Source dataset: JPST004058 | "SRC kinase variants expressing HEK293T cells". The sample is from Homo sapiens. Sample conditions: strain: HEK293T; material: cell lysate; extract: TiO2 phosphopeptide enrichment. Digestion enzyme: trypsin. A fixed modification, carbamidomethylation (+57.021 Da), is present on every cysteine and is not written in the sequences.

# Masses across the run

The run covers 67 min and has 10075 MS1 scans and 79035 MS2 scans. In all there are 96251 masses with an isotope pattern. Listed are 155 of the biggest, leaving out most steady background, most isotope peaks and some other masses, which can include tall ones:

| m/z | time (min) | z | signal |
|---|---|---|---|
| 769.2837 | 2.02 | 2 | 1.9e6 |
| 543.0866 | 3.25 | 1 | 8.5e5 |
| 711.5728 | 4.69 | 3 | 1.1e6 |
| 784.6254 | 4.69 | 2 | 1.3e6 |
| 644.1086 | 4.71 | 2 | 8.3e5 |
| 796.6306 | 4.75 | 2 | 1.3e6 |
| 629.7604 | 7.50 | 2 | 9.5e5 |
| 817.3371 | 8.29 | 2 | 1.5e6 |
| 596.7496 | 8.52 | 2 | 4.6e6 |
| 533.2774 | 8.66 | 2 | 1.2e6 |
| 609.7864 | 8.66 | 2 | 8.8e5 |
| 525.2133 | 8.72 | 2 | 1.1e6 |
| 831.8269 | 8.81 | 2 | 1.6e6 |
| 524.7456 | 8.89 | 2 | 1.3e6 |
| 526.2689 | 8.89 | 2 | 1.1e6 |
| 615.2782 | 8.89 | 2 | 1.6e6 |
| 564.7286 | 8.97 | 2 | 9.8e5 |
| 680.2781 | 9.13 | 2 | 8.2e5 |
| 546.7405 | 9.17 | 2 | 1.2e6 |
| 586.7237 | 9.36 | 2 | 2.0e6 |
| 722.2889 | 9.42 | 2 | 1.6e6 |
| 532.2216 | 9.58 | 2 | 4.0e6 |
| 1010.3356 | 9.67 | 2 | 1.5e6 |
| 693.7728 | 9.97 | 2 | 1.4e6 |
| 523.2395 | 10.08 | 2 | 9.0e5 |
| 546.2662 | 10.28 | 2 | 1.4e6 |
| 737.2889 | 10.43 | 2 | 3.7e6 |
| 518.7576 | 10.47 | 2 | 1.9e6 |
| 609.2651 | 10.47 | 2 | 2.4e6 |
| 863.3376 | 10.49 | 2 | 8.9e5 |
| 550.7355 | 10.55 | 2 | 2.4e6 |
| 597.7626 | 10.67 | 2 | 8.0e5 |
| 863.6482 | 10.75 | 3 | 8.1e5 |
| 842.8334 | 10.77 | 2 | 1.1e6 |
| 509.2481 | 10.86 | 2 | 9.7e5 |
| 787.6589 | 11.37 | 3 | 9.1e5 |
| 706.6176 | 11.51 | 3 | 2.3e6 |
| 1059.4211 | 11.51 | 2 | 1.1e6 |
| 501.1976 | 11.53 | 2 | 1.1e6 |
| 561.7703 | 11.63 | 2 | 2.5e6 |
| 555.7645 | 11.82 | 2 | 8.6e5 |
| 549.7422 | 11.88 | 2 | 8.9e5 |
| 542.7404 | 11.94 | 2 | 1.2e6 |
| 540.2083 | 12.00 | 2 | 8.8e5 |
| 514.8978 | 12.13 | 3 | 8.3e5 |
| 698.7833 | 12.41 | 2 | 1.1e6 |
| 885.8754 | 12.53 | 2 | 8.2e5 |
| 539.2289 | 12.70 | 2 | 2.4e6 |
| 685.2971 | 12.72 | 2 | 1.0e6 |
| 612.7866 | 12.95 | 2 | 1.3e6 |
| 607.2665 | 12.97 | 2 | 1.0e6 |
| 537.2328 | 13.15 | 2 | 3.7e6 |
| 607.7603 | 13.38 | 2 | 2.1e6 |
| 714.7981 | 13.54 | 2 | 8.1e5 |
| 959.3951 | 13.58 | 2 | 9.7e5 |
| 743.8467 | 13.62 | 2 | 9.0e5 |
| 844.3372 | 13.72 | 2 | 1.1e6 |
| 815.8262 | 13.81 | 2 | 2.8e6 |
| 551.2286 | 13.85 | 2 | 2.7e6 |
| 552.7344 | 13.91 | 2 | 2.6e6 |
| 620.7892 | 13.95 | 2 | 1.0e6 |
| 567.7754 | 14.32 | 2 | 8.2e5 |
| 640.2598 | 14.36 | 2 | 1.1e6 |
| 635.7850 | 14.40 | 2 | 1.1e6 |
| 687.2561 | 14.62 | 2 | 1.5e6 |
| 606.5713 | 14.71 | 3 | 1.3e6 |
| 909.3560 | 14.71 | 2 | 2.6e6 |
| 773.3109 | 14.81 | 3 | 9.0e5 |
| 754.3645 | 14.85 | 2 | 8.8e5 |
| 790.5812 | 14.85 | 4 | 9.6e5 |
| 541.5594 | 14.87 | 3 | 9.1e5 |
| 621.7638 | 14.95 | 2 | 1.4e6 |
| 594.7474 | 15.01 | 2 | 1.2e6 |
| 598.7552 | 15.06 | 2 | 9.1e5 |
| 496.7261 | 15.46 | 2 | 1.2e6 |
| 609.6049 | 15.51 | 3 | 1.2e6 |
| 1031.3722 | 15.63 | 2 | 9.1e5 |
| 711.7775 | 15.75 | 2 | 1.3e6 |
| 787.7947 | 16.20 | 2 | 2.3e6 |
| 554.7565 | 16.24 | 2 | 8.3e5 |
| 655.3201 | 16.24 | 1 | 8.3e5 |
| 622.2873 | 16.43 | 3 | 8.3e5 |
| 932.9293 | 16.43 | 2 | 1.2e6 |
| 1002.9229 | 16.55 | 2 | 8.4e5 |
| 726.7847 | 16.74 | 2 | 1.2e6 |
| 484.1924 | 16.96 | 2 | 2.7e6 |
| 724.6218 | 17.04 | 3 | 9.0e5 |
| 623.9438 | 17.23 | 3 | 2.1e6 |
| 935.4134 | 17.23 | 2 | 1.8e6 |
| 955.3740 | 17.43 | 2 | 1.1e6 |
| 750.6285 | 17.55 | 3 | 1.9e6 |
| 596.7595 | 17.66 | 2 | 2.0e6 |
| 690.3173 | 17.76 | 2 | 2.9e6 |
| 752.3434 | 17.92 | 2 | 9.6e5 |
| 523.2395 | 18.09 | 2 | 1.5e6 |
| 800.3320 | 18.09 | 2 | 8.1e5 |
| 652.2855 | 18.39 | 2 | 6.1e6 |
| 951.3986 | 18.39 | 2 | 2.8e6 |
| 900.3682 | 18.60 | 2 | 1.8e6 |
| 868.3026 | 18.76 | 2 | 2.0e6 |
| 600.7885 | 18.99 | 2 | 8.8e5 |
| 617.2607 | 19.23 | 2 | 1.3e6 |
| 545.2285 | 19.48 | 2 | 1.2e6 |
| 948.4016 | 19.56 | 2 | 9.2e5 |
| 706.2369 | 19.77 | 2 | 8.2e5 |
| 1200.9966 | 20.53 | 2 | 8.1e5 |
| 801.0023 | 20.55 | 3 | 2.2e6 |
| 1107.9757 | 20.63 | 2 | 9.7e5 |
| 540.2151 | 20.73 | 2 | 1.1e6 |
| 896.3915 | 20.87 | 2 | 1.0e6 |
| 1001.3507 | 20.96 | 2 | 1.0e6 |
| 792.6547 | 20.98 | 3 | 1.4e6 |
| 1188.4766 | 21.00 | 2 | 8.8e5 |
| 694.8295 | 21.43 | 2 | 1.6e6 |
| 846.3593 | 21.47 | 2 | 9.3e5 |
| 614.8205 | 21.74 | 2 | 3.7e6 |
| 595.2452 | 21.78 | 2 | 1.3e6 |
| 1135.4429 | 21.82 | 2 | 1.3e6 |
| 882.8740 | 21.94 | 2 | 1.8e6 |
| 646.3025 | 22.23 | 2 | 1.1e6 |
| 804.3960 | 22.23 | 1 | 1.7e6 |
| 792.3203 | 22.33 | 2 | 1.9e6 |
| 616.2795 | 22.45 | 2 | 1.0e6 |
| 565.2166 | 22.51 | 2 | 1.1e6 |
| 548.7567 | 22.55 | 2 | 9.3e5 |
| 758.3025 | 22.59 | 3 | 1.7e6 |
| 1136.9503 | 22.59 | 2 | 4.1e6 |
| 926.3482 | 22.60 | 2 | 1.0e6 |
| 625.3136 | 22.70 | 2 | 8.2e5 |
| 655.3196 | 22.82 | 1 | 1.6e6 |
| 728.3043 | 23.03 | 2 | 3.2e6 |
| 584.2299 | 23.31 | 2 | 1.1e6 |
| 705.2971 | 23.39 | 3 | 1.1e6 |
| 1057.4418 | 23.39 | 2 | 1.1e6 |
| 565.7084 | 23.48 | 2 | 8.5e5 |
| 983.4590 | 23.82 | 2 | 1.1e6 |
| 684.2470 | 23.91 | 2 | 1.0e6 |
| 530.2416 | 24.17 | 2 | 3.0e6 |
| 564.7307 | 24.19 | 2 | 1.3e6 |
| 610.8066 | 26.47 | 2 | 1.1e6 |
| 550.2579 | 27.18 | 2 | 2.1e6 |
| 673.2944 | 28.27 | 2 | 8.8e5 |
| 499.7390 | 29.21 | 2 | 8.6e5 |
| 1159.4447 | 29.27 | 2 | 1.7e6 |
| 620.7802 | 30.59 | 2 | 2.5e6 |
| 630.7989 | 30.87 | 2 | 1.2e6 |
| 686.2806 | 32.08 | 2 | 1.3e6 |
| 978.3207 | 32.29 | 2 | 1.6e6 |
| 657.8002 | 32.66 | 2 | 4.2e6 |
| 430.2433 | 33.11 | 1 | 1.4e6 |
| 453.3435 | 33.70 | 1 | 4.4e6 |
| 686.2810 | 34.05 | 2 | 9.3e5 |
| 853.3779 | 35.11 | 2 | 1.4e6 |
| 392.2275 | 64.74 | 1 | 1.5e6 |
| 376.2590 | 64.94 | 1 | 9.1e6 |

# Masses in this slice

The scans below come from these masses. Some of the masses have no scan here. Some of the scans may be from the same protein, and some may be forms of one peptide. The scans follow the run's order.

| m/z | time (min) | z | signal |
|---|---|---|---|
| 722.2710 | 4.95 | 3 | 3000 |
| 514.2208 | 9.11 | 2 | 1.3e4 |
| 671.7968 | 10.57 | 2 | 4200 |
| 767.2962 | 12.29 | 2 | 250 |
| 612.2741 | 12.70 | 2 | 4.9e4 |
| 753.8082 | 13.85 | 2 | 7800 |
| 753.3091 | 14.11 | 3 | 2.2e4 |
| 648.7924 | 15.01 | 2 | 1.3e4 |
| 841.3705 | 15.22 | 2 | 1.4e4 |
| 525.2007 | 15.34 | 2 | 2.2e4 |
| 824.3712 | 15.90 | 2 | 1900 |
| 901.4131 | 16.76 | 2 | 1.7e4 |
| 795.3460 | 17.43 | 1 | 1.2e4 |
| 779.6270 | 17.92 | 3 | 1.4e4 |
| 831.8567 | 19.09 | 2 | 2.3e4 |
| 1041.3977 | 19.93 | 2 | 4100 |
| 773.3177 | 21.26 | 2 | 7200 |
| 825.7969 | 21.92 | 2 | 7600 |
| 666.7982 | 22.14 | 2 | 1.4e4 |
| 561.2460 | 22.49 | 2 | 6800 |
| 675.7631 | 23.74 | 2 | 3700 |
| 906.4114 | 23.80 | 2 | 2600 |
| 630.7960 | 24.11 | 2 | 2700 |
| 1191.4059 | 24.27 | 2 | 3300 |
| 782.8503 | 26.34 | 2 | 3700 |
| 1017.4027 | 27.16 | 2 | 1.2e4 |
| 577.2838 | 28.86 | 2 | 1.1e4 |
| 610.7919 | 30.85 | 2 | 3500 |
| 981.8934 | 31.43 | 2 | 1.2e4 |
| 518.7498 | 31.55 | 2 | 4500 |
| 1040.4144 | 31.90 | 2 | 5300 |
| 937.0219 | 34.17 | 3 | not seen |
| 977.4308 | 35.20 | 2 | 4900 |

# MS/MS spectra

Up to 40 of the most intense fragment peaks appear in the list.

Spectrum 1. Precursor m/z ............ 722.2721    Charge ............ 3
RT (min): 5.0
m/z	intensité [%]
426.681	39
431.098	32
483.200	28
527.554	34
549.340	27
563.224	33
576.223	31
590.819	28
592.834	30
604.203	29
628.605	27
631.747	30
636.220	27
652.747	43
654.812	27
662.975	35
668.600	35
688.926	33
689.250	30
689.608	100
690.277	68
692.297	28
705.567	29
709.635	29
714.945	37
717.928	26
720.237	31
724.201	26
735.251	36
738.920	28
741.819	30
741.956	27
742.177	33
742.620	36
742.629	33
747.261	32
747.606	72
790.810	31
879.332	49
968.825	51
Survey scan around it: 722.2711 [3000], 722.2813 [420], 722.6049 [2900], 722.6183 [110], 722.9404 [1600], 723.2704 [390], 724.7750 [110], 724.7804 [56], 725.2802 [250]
Interpreted peaks: y7 879.332 | precursor-H3PO4^3 689.608
Interpretation: T[+79.9663]KSDESGEEKN[+0.9840]GDEDCQR
Confidence in the match: unlikely, 35%
Protein: La-related protein 1 (LARP1, Q6PKG0), if the peptide is right

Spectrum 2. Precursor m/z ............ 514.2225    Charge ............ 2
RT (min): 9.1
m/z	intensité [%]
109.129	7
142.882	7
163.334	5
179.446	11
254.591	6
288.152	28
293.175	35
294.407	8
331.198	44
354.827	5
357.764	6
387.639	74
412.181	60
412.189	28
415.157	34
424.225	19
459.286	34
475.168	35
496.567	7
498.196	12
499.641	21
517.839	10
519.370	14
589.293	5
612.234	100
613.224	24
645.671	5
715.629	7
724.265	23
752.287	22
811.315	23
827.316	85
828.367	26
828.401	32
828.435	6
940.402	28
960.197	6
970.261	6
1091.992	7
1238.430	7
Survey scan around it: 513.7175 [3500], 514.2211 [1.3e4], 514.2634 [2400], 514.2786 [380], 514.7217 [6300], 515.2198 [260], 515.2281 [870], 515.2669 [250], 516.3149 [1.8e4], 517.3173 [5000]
Interpreted peaks: y3 +Y[+79.9663]GR 475.168 | y6 +SQH 827.316 | y7 +L 940.402 | b3 +SLS 288.152
Interpretation: SLSQHY[+79.9663]GR
Confidence in the match: confident, 99%
Protein: Zinc finger protein 592 (ZNF592, Q92610)

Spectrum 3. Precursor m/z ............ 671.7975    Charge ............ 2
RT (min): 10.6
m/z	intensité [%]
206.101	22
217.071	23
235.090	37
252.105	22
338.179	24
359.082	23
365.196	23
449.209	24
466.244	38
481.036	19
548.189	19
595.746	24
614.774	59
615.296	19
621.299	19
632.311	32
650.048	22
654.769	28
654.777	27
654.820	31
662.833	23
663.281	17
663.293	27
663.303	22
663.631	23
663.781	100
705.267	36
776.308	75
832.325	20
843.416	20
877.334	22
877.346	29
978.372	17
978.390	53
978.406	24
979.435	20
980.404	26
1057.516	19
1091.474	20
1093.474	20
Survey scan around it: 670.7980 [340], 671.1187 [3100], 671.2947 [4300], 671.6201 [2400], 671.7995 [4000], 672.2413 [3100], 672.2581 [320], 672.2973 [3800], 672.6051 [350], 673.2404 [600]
Interpreted peaks: y5 705.267 | y6 +A 776.308 | y7 +T 877.346 | y8 +T 978.390 | y9 +L 1091.474 | y10^2 +H 614.774 | b2 +NH 252.105 | b3 +L 365.196 | b4 +T 466.244 | b4-NH3 449.209 | b6-NH3 621.299 | precursor-NH3^2 663.281
Interpretation: NHLTTASNY[+79.9663]NK
Confidence in the match: confident, 99%
Protein: Putative Polycomb group protein ASXL2 (ASXL2, Q76L83)

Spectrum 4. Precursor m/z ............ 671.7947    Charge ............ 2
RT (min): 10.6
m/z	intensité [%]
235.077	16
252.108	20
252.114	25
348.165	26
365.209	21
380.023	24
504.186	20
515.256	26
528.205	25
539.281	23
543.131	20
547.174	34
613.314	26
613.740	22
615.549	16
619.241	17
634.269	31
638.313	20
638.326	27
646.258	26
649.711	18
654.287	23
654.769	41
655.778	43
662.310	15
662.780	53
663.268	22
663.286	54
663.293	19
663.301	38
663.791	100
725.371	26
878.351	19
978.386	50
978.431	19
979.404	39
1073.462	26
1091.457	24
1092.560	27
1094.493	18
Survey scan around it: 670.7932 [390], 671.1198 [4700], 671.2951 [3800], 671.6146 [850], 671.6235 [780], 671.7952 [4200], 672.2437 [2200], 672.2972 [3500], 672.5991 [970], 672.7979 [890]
The same precursor as scan 3 and at about the same time. Recurring here: scan 3's b2, y8 and y9.
Interpreted peaks: y3 +Y[+79.9663]NK 504.186 | y8 978.386 | y9 +L 1091.457 | b2 +NH 252.108 | b6 638.326 | b7 +S 725.371 | y9-H2O 1073.462 | b3-NH3 348.165 | precursor-H2O^2 662.780 | precursor-NH3^2 663.286
Interpretation: NHLTTASNY[+79.9663]NK
Confidence in the match: confident, 98%
Protein: Putative Polycomb group protein ASXL2 (ASXL2, Q76L83)

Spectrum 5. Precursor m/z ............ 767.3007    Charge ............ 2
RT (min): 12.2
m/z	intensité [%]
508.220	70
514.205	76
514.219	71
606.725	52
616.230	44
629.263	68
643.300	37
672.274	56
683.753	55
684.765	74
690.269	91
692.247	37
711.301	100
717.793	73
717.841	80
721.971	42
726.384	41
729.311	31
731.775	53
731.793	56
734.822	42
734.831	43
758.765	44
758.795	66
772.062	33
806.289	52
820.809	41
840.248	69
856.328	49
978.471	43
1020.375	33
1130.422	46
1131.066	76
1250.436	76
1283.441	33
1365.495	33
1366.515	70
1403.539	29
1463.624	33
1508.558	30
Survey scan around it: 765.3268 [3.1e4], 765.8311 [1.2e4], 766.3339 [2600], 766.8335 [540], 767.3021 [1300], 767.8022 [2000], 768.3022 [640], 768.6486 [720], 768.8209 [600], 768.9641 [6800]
Interpreted peaks: y4 690.269 | y7 +SQD 1020.375 | y10 +SEE 1365.495 | y11^2 +P 731.775 | b5 514.219 | b7 +SQ 729.311 | b10 +DY[+79.9663]Y 1250.436 | b7-H2O 711.301 | precursor-NH3^2 758.795
Interpretation: APSEESQDY[+79.9663]YHK
Confidence in the match: likely, 65%
Other candidates: APSEESQDYY[+79.9663]HK (unlikely, 35%)
The fragments leave the site open.
Protein: E1A-binding protein p400 (EP400, Q96L91)

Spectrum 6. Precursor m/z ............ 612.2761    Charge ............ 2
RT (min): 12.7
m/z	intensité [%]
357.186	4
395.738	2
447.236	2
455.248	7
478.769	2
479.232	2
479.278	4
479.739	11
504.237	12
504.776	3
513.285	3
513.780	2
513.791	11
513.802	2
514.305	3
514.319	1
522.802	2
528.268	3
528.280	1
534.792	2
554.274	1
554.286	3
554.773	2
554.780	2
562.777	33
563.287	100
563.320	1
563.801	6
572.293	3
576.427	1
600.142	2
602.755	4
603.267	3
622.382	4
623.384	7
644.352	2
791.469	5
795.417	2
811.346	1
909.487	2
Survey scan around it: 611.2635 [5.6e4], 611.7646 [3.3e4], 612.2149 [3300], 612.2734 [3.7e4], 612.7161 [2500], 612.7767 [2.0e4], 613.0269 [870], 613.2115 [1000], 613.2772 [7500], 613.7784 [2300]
Interpreted peaks: y5 644.352 | y6 +S[+79.9663] 811.346 | y8^2 +PV 504.237 | y6-H3PO4^2 357.186 | y8-H3PO4 909.487 | y8-H3PO4^2 455.248 | precursor-H3PO4^2 563.287 | precursor-H2O^2 603.267
Interpretation: SEPVS[+79.9663]PSRER
Confidence in the match: likely, 75%
Other candidates: SEPVSPS[+79.9663]RER (unlikely, 10%)
The fragments leave the site open.
Protein: Myocyte-specific enhancer factor 2D (MEF2D, Q14814)

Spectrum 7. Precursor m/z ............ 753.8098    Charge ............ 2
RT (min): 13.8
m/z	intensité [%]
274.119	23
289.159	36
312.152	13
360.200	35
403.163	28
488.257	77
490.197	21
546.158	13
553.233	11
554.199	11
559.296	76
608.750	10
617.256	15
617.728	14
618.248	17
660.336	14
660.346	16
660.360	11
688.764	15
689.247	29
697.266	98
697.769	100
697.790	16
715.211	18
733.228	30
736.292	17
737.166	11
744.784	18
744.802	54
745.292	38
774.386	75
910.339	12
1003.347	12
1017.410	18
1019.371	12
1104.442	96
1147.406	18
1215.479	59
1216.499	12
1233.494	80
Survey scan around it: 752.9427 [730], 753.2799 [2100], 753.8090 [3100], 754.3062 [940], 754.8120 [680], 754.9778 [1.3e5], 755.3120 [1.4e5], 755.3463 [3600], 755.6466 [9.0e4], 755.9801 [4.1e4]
Interpreted peaks: y3 +GGR 289.159 | y4 +A 360.200 | y5 +Q 488.257 | y6 +A 559.296 | y7 +T 660.346 | y8 +N 774.386 | y9 +Y[+79.9663] 1017.410 | y10 +S 1104.442 | y11 +E 1233.494 | y11^2 617.256 | y12^2 +C 697.266 | b2 +IC 274.119 | b3 +E 403.163 | b4 +S 490.197 | b5 +Y[+79.9663] 733.228 | b8 +NTA 1019.371 | b9 +Q 1147.406 | y11-H2O 1215.479 | y12-NH3^2 688.764 | b5-H2O 715.211 | precursor-H2O^2 744.802 | precursor-NH3^2 745.292 | internal SY[+79.9663]NT 546.158 | y12^2 M+1 697.769
Interpretation: ICESY[+79.9663]NTAQAGGR
Confidence in the match: confident, 99%
Protein: RING finger and CHY zinc finger domain-containing protein 1 (RCHY1, Q96PM5)

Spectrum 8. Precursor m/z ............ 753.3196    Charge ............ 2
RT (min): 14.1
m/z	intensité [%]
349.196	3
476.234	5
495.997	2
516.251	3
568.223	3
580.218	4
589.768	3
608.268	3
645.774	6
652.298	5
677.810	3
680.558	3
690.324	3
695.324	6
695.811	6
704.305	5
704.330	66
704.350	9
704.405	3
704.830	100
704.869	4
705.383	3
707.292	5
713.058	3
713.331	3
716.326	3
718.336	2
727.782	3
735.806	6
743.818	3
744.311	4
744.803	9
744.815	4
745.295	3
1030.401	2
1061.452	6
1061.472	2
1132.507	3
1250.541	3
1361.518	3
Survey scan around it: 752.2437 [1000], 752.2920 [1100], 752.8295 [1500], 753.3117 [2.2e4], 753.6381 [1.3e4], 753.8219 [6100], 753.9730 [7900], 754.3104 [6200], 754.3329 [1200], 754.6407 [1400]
Interpreted peaks: y4 476.234 | y10^2 645.774 | b6 716.326 | b8 +S[+79.9663]F 1030.401 | b9^2 +E 580.218 | b9-H3PO4 1061.472 | b10-H3PO4 1132.507 | precursor-H3PO4^2 704.330 | precursor-H2O^2 744.311 | precursor-NH3^2 744.803 | precursor-H3PO4^2 M+1 704.830 | precursor-H2O^2 M+1 744.815
Interpretation: NTSRQES[+79.9663]FEAEK
Confidence in the match: probable, 85%
Protein: Zinc finger protein 592 (ZNF592, Q92610)

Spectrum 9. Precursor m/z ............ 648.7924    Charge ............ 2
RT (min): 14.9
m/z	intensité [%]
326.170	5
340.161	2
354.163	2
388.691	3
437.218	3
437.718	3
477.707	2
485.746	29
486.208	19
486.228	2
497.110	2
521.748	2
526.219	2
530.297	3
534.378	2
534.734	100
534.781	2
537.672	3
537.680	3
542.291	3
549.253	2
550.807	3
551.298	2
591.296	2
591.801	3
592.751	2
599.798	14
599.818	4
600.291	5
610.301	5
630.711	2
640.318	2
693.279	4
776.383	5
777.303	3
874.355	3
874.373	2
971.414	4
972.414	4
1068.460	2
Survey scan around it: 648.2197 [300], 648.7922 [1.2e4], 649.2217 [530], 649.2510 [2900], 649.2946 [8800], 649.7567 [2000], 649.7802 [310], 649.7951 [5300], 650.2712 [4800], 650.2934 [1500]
Interpreted peaks: y5 610.301 | y6 +S[+79.9663] 777.303 | y7 +P 874.355 | y8 +P 971.414 | y8^2 486.208 | y9 +P 1068.460 | y9^2 534.734 | b3 +LDP 326.170 | y7-H3PO4 776.383 | y7-H3PO4^2 388.691 | y8-H3PO4^2 437.218 | y9-H3PO4^2 485.746 | y9-NH3^2 526.219 | precursor-H3PO4^2 599.798 | internal PPPS[+79.9663]PH 693.279 | y8-H3PO4^2 M+1 437.718
Interpretation: LDPPPS[+79.9663]PHSNR
Confidence in the match: confident, 98%
Protein: Arf-GAP with GTPase, ANK repeat and PH domain-containing protein 3 (AGAP3, Q96P47)

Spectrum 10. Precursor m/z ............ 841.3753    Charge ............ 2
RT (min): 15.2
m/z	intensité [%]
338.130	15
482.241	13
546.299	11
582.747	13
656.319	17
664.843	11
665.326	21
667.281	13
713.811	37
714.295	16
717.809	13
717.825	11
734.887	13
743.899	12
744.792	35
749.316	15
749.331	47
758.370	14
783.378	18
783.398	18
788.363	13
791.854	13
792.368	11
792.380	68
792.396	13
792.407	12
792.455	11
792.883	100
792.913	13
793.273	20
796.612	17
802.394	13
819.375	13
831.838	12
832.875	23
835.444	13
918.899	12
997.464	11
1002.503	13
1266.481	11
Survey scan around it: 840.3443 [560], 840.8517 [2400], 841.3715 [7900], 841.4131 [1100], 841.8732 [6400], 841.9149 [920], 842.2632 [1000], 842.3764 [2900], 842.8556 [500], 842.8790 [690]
Interpreted peaks: y13^2 713.811 | y14^2 +A 749.331 | b9 835.444 | b12 +S[+79.9663]PS[+79.9663] 1266.481 | y7-H3PO4 749.316 | precursor-H3PO4^2 792.380
Interpretation: SPAPGAPTRS[+79.9663]PS[+79.9663]TPAK
Confidence in the match: likely, 70%
Other candidates: SPAPGAPTRS[+79.9663]PST[+79.9663]PAK (unlikely, 15%)
The fragments leave the site open.
Protein: Myb-binding protein 1A (MYBBP1A, Q9BQG0)

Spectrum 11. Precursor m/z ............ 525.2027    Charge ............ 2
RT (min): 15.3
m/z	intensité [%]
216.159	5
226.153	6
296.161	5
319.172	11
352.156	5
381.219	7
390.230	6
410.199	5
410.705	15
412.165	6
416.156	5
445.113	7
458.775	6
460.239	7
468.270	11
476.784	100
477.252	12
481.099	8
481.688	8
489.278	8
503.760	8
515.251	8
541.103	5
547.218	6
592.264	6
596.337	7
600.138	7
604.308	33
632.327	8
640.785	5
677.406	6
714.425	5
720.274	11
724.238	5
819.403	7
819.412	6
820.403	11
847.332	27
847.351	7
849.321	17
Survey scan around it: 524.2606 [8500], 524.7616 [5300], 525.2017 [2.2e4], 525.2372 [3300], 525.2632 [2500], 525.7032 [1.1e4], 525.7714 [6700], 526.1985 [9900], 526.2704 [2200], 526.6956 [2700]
Interpreted peaks: y3 +GSR 319.172 | y5 +GI 489.278 | y6 +D 604.308 | y7 +Y[+79.9663] 847.332 | y8^2 +D 481.688 | b5-H2O 600.138
Interpretation: SDY[+79.9663]DGIGSR
Confidence in the match: confident, 98%
Protein: ATP-dependent RNA helicase DDX3X (DDX3X, O00571)

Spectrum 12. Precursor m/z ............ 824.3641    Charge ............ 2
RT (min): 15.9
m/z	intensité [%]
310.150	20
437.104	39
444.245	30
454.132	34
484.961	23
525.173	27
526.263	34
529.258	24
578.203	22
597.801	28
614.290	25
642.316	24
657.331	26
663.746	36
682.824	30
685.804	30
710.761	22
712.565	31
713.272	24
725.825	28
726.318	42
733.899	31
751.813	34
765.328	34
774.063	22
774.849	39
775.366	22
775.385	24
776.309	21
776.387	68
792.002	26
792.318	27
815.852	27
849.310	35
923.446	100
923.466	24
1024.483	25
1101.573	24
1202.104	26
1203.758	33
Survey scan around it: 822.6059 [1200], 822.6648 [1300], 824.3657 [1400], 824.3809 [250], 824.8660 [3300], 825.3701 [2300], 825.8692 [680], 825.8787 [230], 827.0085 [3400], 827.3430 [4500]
Interpreted peaks: y9 923.446 | y10 +T 1024.483 | y12^2 +AV 597.801 | b4 454.132 | b5 +A 525.173 | b4-NH3 437.104 | b6-H3PO4 526.263 | precursor-H3PO4^2 775.385 | precursor-NH3^2 815.852
Interpretation: S[+79.9663]QSAAVTPSSTTSSTR
Confidence in the match: likely, 65%
Other candidates: SQS[+79.9663]AAVTPSSTTSSTR (unlikely, 25%)
The fragments leave the site open.
Protein: Proteasomal ubiquitin receptor ADRM1 (ADRM1, Q16186)

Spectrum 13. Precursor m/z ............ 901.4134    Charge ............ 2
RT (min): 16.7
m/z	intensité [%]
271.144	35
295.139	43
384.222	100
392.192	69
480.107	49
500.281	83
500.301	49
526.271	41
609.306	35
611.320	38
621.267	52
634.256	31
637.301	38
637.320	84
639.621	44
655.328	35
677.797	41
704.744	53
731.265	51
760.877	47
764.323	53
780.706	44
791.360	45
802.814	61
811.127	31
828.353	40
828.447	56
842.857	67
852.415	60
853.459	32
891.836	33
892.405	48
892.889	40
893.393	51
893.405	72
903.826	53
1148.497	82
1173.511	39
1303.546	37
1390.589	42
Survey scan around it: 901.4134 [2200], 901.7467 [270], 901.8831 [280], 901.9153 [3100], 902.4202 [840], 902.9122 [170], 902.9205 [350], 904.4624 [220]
Interpreted peaks: y5 500.281 | y11 1148.497 | y14 +NGA 1390.589 | b5 526.271 | b12 1173.511 | y6-H2O 611.320 | b3-H2O 295.139 | b7-NH3 637.301 | b9-NH3 791.360 | precursor-H3PO4^2 852.415 | precursor-H2O^2 892.405 | precursor-NH3^2 892.889 | precursor-NH3^2 M+1 893.393
Interpretation: PSQVNGAPGS[+79.9663]PTEPAGQK
Confidence in the match: possible, 60%
Protein: Myb-binding protein 1A (MYBBP1A, Q9BQG0), if the peptide is right

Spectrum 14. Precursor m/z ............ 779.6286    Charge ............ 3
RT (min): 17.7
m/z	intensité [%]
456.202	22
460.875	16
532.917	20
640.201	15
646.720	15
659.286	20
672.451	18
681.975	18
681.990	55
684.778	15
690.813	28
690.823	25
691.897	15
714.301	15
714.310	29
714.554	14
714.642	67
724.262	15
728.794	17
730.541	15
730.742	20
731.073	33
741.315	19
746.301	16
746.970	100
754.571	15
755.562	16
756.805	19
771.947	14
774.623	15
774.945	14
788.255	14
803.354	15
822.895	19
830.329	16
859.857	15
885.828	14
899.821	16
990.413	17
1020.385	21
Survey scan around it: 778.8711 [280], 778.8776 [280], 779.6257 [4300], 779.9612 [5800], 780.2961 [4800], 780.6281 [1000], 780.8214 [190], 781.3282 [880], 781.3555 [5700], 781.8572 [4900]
Interpreted peaks: no assignments
Interpretation: no confident match

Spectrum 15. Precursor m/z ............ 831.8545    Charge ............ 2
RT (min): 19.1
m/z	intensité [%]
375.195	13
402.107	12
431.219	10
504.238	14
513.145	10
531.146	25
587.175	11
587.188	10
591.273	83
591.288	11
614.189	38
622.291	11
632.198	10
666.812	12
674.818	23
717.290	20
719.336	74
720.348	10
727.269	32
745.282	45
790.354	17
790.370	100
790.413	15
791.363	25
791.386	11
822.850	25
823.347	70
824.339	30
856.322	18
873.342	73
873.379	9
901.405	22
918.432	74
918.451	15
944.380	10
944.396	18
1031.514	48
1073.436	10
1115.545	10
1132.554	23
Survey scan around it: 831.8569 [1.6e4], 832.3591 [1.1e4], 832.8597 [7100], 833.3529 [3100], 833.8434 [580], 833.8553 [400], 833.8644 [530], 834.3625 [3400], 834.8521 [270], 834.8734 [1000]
Interpreted peaks: y3 +EAR 375.195 | y4 +E 504.238 | y5 +S 591.273 | y6 +Q 719.336 | y7 +A 790.370 | y8 +Q 918.432 | y9 +L 1031.514 | y10 +T 1132.554 | y12^2 +SE 674.818 | b3 +Y[+79.9663]AS 402.107 | b4 +E 531.146 | b5 +T 632.198 | b6 +L 745.282 | b7 +Q 873.342 | b8 +A 944.380 | y8-NH3 901.405 | y10-NH3 1115.545 | y11-H2O^2 622.291 | b4-H2O 513.145 | b5-H2O 614.189 | b6-H2O 727.269 | b7-NH3 856.322 | a6 717.290 | precursor-H2O^2 822.850 | precursor-NH3^2 823.347
Interpretation: Y[+79.9663]ASETLQAQSEEAR
Confidence in the match: confident, 99%
Protein: Pre-mRNA-splicing factor ISY1 homolog (ISY1, Q9ULR0)

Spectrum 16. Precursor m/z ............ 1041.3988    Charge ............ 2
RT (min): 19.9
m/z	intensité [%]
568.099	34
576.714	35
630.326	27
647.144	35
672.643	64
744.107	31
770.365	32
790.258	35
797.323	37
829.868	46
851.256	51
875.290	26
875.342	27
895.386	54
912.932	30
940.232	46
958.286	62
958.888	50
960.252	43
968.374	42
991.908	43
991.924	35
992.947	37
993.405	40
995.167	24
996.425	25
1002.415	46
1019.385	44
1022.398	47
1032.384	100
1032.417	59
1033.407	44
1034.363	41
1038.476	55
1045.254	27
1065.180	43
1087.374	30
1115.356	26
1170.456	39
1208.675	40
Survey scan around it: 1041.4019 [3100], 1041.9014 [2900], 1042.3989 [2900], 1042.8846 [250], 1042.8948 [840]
Interpreted peaks: y6 630.326 | y7 +S[+79.9663] 797.323 | b8 875.290 | b10 +PD 1087.374 | precursor-H2O^2 1032.384
Interpretation: S[+79.9663]HSPSSPDPDTPS[+79.9663]PVGDSR
Confidence in the match: unlikely, 30%
Other candidates: S[+79.9663]HSPSSPDPDT[+79.9663]PSPVGDSR (unlikely, 10%); SHS[+79.9663]PSSPDPDTPS[+79.9663]PVGDSR (unlikely, 5%)
The fragments leave the site open.
Protein: Stromal interaction molecule 1 (STIM1, Q13586), if the peptide is right

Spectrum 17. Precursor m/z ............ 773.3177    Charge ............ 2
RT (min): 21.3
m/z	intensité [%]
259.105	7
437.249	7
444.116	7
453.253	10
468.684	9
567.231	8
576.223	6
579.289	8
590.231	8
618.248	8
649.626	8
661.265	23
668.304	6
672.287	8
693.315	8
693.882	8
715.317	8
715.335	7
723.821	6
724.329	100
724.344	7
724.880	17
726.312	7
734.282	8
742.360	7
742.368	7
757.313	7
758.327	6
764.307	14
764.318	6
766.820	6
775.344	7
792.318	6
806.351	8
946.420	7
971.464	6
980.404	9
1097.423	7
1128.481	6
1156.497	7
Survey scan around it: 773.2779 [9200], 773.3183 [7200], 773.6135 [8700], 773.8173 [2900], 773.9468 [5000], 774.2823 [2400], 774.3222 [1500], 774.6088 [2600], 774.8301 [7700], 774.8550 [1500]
Interpreted peaks: y4 618.248 | y6 +SS 792.318 | y8 +ST 980.404 | b10 1156.497 | precursor-H3PO4^2 724.329 | precursor-H2O^2 764.307
Interpretation: RES[+79.9663]LSTSSDLY[+79.9663]K
Confidence in the match: possible, 60%
Other candidates: RESLS[+79.9663]TSSDLY[+79.9663]K (unlikely, 15%); RESLST[+79.9663]SSDLY[+79.9663]K (unlikely, 5%)
The fragments leave the site open.
Protein: Pumilio homolog 2 (PUM2, Q8TB72)

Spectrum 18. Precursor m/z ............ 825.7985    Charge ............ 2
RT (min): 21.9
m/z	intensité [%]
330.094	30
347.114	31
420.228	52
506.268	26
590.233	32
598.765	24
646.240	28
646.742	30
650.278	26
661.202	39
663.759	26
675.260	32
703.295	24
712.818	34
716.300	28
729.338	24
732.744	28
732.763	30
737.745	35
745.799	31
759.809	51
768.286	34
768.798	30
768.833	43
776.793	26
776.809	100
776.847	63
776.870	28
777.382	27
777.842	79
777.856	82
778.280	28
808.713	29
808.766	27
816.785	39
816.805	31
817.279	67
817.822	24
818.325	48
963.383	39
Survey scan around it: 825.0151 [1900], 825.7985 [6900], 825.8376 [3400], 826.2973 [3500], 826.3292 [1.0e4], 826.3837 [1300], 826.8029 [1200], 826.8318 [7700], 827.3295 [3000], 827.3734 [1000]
Interpreted peaks: y5 650.278 | y11^2 732.744 | b2 +WC 347.114 | b4 +DK 590.233 | precursor-H3PO4^2 776.793 | precursor-H2O^2 816.785 | precursor-NH3^2 817.279
Interpretation: WCDKS[+79.9663]DEDDWSK
Confidence in the match: likely, 70%
Protein: ATP-dependent RNA helicase DDX3X (DDX3X, O00571), if the peptide is right

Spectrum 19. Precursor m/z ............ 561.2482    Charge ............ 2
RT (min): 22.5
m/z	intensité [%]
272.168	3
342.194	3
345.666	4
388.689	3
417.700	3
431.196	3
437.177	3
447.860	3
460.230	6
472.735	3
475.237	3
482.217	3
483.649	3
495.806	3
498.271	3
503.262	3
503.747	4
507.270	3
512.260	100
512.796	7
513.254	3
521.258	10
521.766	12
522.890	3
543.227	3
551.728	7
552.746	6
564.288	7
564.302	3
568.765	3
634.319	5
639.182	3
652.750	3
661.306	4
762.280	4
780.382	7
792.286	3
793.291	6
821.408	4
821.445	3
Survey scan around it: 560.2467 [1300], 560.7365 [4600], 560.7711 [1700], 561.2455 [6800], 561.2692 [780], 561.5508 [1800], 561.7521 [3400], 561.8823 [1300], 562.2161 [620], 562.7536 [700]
Interpreted peaks: y5 507.270 | y6 +G 564.288 | y8-H3PO4 780.382 | b4-H3PO4 460.230 | precursor-H3PO4^2 512.260
Interpretation: SRFS[+79.9663]GGFGAR
Confidence in the match: likely, 70%
Other candidates: S[+79.9663]RFSGGFGAR (unlikely, 10%)
The fragments leave the site open.
Protein: ATP-dependent RNA helicase DDX3X (DDX3X, O00571), if the peptide is right

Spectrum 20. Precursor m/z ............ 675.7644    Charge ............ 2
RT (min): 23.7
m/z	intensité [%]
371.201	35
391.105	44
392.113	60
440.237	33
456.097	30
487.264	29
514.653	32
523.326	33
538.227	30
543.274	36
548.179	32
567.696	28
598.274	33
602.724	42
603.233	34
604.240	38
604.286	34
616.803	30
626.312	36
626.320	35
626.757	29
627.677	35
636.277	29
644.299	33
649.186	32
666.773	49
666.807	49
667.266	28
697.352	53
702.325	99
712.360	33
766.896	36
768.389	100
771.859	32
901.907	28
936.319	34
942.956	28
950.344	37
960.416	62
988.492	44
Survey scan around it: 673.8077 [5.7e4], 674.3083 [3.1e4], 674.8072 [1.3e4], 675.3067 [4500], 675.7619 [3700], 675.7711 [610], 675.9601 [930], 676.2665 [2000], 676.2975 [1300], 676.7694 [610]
Interpreted peaks: y4 440.237 | y6 +FD 702.325 | y8 +EE 960.416 | b2 +FY[+79.9663] 391.105 | b4 +EE 649.186 | y5-NH3 538.227
Interpretation: FY[+79.9663]EEFDAHGR
Confidence in the match: probable, 90%
Protein: General transcription and DNA repair factor IIH helicase subunit XPD (ERCC2, P18074)

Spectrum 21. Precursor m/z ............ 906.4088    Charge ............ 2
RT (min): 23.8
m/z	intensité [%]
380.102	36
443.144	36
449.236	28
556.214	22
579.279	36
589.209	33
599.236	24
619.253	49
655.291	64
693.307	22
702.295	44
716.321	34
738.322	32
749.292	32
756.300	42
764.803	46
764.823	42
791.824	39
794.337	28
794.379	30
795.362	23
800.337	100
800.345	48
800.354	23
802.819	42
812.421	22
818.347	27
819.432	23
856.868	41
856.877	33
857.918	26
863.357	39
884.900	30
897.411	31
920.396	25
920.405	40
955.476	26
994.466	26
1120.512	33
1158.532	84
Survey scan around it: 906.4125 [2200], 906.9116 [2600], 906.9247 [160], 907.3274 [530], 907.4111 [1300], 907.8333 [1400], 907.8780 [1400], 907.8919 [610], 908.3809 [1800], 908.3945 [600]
Interpreted peaks: y3 +HHR 449.236 | y5 +DE 693.307 | y8 +TVT 994.466 | y9^2 +Y 579.279 | y11^2 +QY[+79.9663] 764.823 | y12^2 +A 800.337 | y13^2 +L 856.877 | b5 655.291 | b6 +Y 818.347 | y11-NH3^2 756.300 | y12-NH3^2 791.824 | precursor-H2O^2 897.411 | internal LAQY[+79.9663] 556.214
Interpretation: VLAQY[+79.9663]YTVTDEHHR
Confidence in the match: probable, 90%
Other candidates: VLAQYY[+79.9663]TVTDEHHR (unlikely, 10%)
The fragments leave the site open.
Protein: Cell growth-regulating nucleolar protein (LYAR, Q9NX58)

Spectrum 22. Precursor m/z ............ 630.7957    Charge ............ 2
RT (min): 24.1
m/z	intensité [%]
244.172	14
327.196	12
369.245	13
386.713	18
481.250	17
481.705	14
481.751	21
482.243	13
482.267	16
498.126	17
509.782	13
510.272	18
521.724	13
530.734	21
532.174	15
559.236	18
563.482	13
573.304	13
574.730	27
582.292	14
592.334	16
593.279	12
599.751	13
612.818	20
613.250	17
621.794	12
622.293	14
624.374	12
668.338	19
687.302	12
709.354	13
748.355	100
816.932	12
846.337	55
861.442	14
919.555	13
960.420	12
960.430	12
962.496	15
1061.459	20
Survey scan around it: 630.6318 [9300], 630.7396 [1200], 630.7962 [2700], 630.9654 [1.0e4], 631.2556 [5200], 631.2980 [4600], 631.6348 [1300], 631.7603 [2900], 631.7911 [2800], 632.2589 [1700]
Interpreted peaks: y8 846.337 | y10^2 +TI 530.734 | y8-H3PO4 748.355 | y9-H3PO4 861.442 | y10-H3PO4 962.496 | y10-H3PO4^2 481.751 | y10-H2O^2 521.724 | precursor-H2O^2 621.794 | precursor-NH3^2 622.293
Interpretation: SLTISAS[+79.9663]GSTTR
Confidence in the match: possible, 40%
Other candidates: SLTISASGS[+79.9663]TTR (unlikely, 20%); SLTIS[+79.9663]ASGSTTR (unlikely, 15%); SLTISASGST[+79.9663]TR (unlikely, 5%)
The fragments leave the site open.
Protein: DmX-like protein 1 (DMXL1, Q9Y485)

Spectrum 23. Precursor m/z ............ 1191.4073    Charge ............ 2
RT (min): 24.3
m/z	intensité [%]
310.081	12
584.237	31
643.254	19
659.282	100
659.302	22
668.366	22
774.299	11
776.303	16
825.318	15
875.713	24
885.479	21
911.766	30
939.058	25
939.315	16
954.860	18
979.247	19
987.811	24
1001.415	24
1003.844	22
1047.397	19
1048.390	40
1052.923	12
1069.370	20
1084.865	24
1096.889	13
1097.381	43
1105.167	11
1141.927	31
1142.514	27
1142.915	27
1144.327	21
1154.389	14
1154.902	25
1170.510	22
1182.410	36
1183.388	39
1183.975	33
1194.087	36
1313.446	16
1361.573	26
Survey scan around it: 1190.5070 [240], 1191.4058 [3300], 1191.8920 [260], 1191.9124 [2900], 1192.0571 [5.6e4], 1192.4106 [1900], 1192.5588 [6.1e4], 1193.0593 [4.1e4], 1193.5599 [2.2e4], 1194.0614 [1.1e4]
Interpreted peaks: y6 659.282 | y7 +D 774.299 | y11 1313.446 | b7 825.318 | b9 +ED 1069.370 | b16^2 939.315 | b18-H3PO4^2 1047.397 | precursor-H2O^2 1182.410
Interpretation: RVSADS[+79.9663]EEDS[+79.9663]DEQDPGQWDG
Confidence in the match: possible, 50%
Other candidates: RVS[+79.9663]ADSEEDS[+79.9663]DEQDPGQWDG (possible, 40%)
The fragments leave the site open.
Protein: WASP homolog-associated protein with actin, membranes and microtubules (WHAMM, Q8TF30)

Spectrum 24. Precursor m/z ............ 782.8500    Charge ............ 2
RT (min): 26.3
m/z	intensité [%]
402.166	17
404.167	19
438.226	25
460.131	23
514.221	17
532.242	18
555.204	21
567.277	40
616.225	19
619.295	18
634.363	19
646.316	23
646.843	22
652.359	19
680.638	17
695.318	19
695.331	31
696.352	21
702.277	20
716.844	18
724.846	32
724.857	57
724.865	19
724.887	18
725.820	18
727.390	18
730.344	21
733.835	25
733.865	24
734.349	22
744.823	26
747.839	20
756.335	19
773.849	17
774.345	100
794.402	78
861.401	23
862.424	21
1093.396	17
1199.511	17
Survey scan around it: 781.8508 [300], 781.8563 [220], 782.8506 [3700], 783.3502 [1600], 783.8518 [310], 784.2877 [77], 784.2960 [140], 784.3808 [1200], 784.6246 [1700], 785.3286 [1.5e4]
Interpreted peaks: y4 438.226 | y5 +E 567.277 | y6 +Q 695.331 | y7 +V 794.402 | b5-H3PO4 402.166 | precursor-H3PO4^2 733.865 | precursor-H2O^2 773.849 | precursor-NH3^2 774.345
Interpretation: ASSSS[+79.9663]GTIVQEAYGK
Confidence in the match: unlikely, 30%
Other candidates: ASSS[+79.9663]SGTIVQEAYGK (unlikely, 20%); ASSSSGT[+79.9663]IVQEAYGK (unlikely, 15%); ASS[+79.9663]SSGTIVQEAYGK (unlikely, 10%)
The fragments leave the site open.
Protein: Nesprin-2 (SYNE2, Q8WXH0), if the peptide is right

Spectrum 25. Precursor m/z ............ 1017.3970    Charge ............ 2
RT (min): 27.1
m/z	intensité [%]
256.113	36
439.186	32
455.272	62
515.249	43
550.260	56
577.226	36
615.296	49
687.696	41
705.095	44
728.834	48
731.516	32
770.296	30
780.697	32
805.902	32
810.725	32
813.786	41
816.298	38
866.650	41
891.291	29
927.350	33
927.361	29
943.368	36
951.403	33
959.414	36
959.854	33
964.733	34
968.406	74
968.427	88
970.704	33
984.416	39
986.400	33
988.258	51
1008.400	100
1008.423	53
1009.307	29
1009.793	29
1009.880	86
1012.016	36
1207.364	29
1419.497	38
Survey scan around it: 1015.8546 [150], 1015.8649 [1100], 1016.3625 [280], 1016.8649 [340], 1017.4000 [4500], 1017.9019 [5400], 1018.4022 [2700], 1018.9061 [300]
Interpreted peaks: y4 515.249 | y8 927.361 | y12 1419.497 | b5 615.296 | precursor-H3PO4^2 968.406 | precursor-H2O^2 1008.400
Interpretation: LNQVCFDDDGTSS[+79.9663]PQDR
Confidence in the match: possible, 45%
Other candidates: LNQVCFDDDGTS[+79.9663]SPQDR (unlikely, 10%)
The fragments leave the site open.
Protein: Nuclear pore complex protein Nup93 (NUP93, Q8N1F7), if the peptide is right

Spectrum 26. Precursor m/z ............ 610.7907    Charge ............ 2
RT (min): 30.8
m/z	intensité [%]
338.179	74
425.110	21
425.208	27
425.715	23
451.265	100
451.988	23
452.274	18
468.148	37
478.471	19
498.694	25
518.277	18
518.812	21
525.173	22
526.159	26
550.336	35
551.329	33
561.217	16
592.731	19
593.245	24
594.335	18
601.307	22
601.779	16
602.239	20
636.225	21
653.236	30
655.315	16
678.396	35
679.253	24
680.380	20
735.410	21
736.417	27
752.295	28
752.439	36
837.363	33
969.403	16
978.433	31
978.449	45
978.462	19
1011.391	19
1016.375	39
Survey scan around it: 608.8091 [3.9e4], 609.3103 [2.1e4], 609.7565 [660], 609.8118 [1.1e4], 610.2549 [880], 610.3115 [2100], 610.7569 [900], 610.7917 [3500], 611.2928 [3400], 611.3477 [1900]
Interpreted peaks: y2 +YR 338.179 | y3 +L 451.265 | y4 +V 550.336 | y5 +Q 678.396 | y6 +G 735.410 | y7 +Y[+79.9663] 978.449 | b3-H2O 468.148 | b4-H2O 525.173 | b5-H2O 653.236 | b6-H2O 752.295 | precursor-H2O^2 601.779
Interpretation: ELY[+79.9663]GQVLYR
Confidence in the match: confident, 99%
Protein: Signal recognition particle subunit SRP72 (SRP72, O76094)

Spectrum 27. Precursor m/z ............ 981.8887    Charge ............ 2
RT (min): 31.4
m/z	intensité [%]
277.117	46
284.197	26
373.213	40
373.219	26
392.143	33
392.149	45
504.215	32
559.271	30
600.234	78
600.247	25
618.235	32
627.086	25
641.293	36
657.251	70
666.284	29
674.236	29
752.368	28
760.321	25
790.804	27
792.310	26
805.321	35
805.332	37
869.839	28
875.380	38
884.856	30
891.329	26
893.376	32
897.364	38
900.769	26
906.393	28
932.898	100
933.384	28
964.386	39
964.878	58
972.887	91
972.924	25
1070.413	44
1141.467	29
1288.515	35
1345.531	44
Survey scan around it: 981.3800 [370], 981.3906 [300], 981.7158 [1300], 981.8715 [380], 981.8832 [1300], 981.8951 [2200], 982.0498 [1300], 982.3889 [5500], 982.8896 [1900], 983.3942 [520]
Interpreted peaks: y3 +PTR 373.219 | y9 1070.413 | y10 +A 1141.467 | y11 +F 1288.515 | y12 +G 1345.531 | b5 618.235 | b8 +GFA 893.376 | b5-H2O 600.234 | b6-H2O 657.251 | precursor-H3PO4^2 932.898 | precursor-H2O^2 972.887 | internal FED 392.143
Interpretation: EPFEDGFANGEES[+79.9663]TPTR
Confidence in the match: possible, 45%
Other candidates: EPFEDGFANGEEST[+79.9663]PTR (possible, 45%)
The fragments leave the site open.
Protein: Solute carrier family 12 member 2 (SLC12A2, P55011)

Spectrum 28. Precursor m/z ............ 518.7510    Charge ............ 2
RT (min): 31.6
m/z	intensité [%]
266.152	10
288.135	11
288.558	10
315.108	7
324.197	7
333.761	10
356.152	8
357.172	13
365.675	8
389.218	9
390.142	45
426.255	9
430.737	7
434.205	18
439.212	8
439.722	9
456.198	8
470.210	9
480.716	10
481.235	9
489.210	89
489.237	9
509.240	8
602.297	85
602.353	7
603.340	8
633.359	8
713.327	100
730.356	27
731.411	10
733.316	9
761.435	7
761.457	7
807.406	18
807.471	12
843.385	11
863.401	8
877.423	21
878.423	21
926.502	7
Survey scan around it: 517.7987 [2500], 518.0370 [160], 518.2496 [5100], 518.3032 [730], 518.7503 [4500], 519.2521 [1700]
Interpreted peaks: y2 +Y[+79.9663]K 390.142 | y3 +V 489.210 | y4 +I 602.297 | y5 +Q 730.356 | y5^2 365.675 | y6 +F 877.423 | y6^2 439.212 | b4 434.205 | y5-NH3 713.327 | y5-NH3^2 357.172 | b3-H2O 288.135 | precursor-H2O^2 509.240 | internal FQI 389.218 | y6 M+1 878.423
Interpretation: GTFQIVY[+79.9663]K via the M+1 peak
Confidence in the match: confident, 99%
Protein: THUMP domain-containing protein 1 (THUMPD1, Q9NXG2)

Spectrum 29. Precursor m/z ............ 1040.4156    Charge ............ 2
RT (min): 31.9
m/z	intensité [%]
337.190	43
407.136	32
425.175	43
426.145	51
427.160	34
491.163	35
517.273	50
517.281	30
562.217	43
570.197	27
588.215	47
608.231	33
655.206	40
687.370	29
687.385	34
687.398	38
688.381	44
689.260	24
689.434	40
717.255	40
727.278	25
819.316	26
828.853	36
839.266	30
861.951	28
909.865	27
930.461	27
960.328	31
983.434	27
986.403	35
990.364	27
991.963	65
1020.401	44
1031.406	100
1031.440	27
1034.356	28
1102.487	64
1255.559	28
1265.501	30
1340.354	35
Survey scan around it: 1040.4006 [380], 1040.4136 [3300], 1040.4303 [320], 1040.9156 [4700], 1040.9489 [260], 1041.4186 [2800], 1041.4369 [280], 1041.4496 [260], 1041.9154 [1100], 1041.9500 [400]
Interpreted peaks: y4 517.273 | y6 +GL 687.385 | y8 +TY[+79.9663] 1031.440 | y9 +A 1102.487 | y14^2 909.865 | b4 588.215 | b5 +E 717.255 | b3-H2O 407.136 | b4-H2O 570.197 | b7-H2O 960.328 | a5 689.260 | precursor-H2O^2 1031.406
Interpretation: CTYYETCATY[+79.9663]GLNVER
Confidence in the match: likely, 70%
Other candidates: CTYYETCAT[+79.9663]YGLNVER (unlikely, 15%)
The fragments leave the site open.
Protein: Arf-GAP with GTPase, ANK repeat and PH domain-containing protein 3 (AGAP3, Q96P47) (or a close relative)

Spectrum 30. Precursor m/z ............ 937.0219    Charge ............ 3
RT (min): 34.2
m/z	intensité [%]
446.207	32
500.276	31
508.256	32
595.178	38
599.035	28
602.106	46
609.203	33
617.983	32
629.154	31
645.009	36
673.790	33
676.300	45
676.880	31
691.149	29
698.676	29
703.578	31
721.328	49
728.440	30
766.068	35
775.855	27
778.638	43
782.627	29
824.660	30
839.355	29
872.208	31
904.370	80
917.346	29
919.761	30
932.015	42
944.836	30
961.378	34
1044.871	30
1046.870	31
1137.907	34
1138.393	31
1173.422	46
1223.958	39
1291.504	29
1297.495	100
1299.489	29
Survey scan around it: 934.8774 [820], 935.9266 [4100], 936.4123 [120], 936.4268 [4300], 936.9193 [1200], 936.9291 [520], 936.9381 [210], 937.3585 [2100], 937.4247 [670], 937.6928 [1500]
Interpreted peaks: y10^2 673.790 | y15^2 961.378 | y16^2 +S[+79.9663] 1044.871 | y17^2 +W 1137.907 | y18^2 +A 1173.422 | y19^2 +T 1223.958 | y20^2 +F 1297.495 | b6 721.328 | b4-H2O 446.207 | precursor-H3PO4^3 904.370
Interpretation: NTFTAWS[+79.9663]DEESDY[+79.9663]EIDDRDVNK
Confidence in the match: possible, 60%
Other candidates: NTFTAWSDEES[+79.9663]DY[+79.9663]EIDDRDVNK (unlikely, 25%)
The fragments leave the site open.
Protein: La-related protein 1 (LARP1, Q6PKG0)

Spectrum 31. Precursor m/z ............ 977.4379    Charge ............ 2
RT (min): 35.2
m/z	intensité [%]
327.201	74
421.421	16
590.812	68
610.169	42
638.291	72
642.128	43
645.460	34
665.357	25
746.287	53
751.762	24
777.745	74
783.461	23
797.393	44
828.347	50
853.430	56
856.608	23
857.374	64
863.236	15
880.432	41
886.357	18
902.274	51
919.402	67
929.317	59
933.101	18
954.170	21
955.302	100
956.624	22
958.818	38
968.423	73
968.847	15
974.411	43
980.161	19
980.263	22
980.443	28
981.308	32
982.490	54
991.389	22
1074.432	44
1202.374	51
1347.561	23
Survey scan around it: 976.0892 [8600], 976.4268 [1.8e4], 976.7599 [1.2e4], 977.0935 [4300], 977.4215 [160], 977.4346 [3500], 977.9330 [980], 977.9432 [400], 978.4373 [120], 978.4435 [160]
Interpreted peaks: y8 1074.432 | y10 +SW 1347.561 | b7 880.432 | precursor-H2O^2 968.423
Interpretation: LQHDLSWT[+79.9663]PYEDIEK
Confidence in the match: unlikely, 30%
Other candidates: LQHDLSWTPY[+79.9663]EDIEK (unlikely, 30%)
The fragments leave the site open.
Protein: Uncharacterized protein C1orf50 (C1orf50, Q9BV19), if the peptide is right

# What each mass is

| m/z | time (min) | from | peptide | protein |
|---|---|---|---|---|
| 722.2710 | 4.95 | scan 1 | T[+79.9663]KSDESGEEKN[+0.9840]GDEDCQR (only a guess) | LARP1, if the peptide is right |
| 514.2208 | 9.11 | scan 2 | SLSQHY[+79.9663]GR | ZNF592 |
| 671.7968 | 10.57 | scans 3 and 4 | NHLTTASNY[+79.9663]NK | ASXL2 |
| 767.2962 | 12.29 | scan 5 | APSEESQDY[+79.9663]YHK (site uncertain) | EP400 |
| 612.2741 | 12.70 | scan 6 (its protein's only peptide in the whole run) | SEPVS[+79.9663]PSRER (site uncertain) | MEF2D (rests on one peptide) |
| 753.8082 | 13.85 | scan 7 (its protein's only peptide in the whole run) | ICESY[+79.9663]NTAQAGGR | RCHY1 (rests on one peptide) |
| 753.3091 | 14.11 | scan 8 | NTSRQES[+79.9663]FEAEK | ZNF592 |
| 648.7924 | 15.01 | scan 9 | LDPPPS[+79.9663]PHSNR | AGAP3 |
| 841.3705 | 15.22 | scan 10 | SPAPGAPTRS[+79.9663]PS[+79.9663]TPAK (site uncertain) | MYBBP1A |
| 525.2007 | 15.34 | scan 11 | SDY[+79.9663]DGIGSR | DDX3X |
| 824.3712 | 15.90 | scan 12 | S[+79.9663]QSAAVTPSSTTSSTR (site uncertain) | ADRM1 |
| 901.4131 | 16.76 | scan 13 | PSQVNGAPGS[+79.9663]PTEPAGQK (uncertain) | MYBBP1A, if the peptide is right |
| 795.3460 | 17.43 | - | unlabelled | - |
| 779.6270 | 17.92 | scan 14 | unlabelled | - |
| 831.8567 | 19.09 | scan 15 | Y[+79.9663]ASETLQAQSEEAR | ISY1 |
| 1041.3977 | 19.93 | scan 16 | S[+79.9663]HSPSSPDPDTPS[+79.9663]PVGDSR (only a guess) | STIM1, if the peptide is right |
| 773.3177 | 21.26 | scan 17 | RES[+79.9663]LSTSSDLY[+79.9663]K (site uncertain) | PUM2 |
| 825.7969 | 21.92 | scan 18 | WCDKS[+79.9663]DEDDWSK (uncertain) | DDX3X, if the peptide is right |
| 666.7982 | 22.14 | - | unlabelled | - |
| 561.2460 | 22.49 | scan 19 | SRFS[+79.9663]GGFGAR (uncertain) | DDX3X, if the peptide is right |
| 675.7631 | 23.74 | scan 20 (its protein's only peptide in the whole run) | FY[+79.9663]EEFDAHGR | ERCC2 (rests on one peptide) |
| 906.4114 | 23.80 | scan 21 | VLAQY[+79.9663]YTVTDEHHR (site uncertain) | LYAR |
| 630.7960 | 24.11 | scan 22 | SLTISAS[+79.9663]GSTTR (site uncertain) | DMXL1 |
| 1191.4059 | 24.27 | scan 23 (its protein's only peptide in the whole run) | RVSADS[+79.9663]EEDS[+79.9663]DEQDPGQWDG (site uncertain) | WHAMM (rests on one peptide) |
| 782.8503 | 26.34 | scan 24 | ASSSS[+79.9663]GTIVQEAYGK (only a guess) | SYNE2, if the peptide is right |
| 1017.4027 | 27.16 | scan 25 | LNQVCFDDDGTSS[+79.9663]PQDR (only a guess) | NUP93, if the peptide is right |
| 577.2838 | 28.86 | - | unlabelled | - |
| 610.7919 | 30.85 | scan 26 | ELY[+79.9663]GQVLYR | SRP72 |
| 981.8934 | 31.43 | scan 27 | EPFEDGFANGEES[+79.9663]TPTR (site uncertain) | SLC12A2 |
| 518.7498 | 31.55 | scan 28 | GTFQIVY[+79.9663]K via the M+1 peak | THUMPD1 |
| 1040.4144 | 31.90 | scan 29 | CTYYETCATY[+79.9663]GLNVER (site uncertain) | AGAP3 (or a close relative) |
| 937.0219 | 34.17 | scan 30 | NTFTAWS[+79.9663]DEESDY[+79.9663]EIDDRDVNK (site uncertain) | LARP1 |
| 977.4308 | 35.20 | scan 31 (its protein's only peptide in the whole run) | LQHDLSWT[+79.9663]PYEDIEK (only a guess) | C1orf50, if the peptide is right (rests on one peptide) |

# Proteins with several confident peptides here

- Scans 2 and 8: 2 peptides of Zinc finger protein 592 (ZNF592, Q92610). These scans cover residues 72-83 and 601-608 of its 1267 residues.
- Scans 9 and 29: 2 peptides of Arf-GAP with GTPase, ANK repeat and PH domain-containing protein 3 (AGAP3, Q96P47). These scans cover residues 225-240 and 533-543 of its 875 residues. 1 of the peptides could also come from a close relative.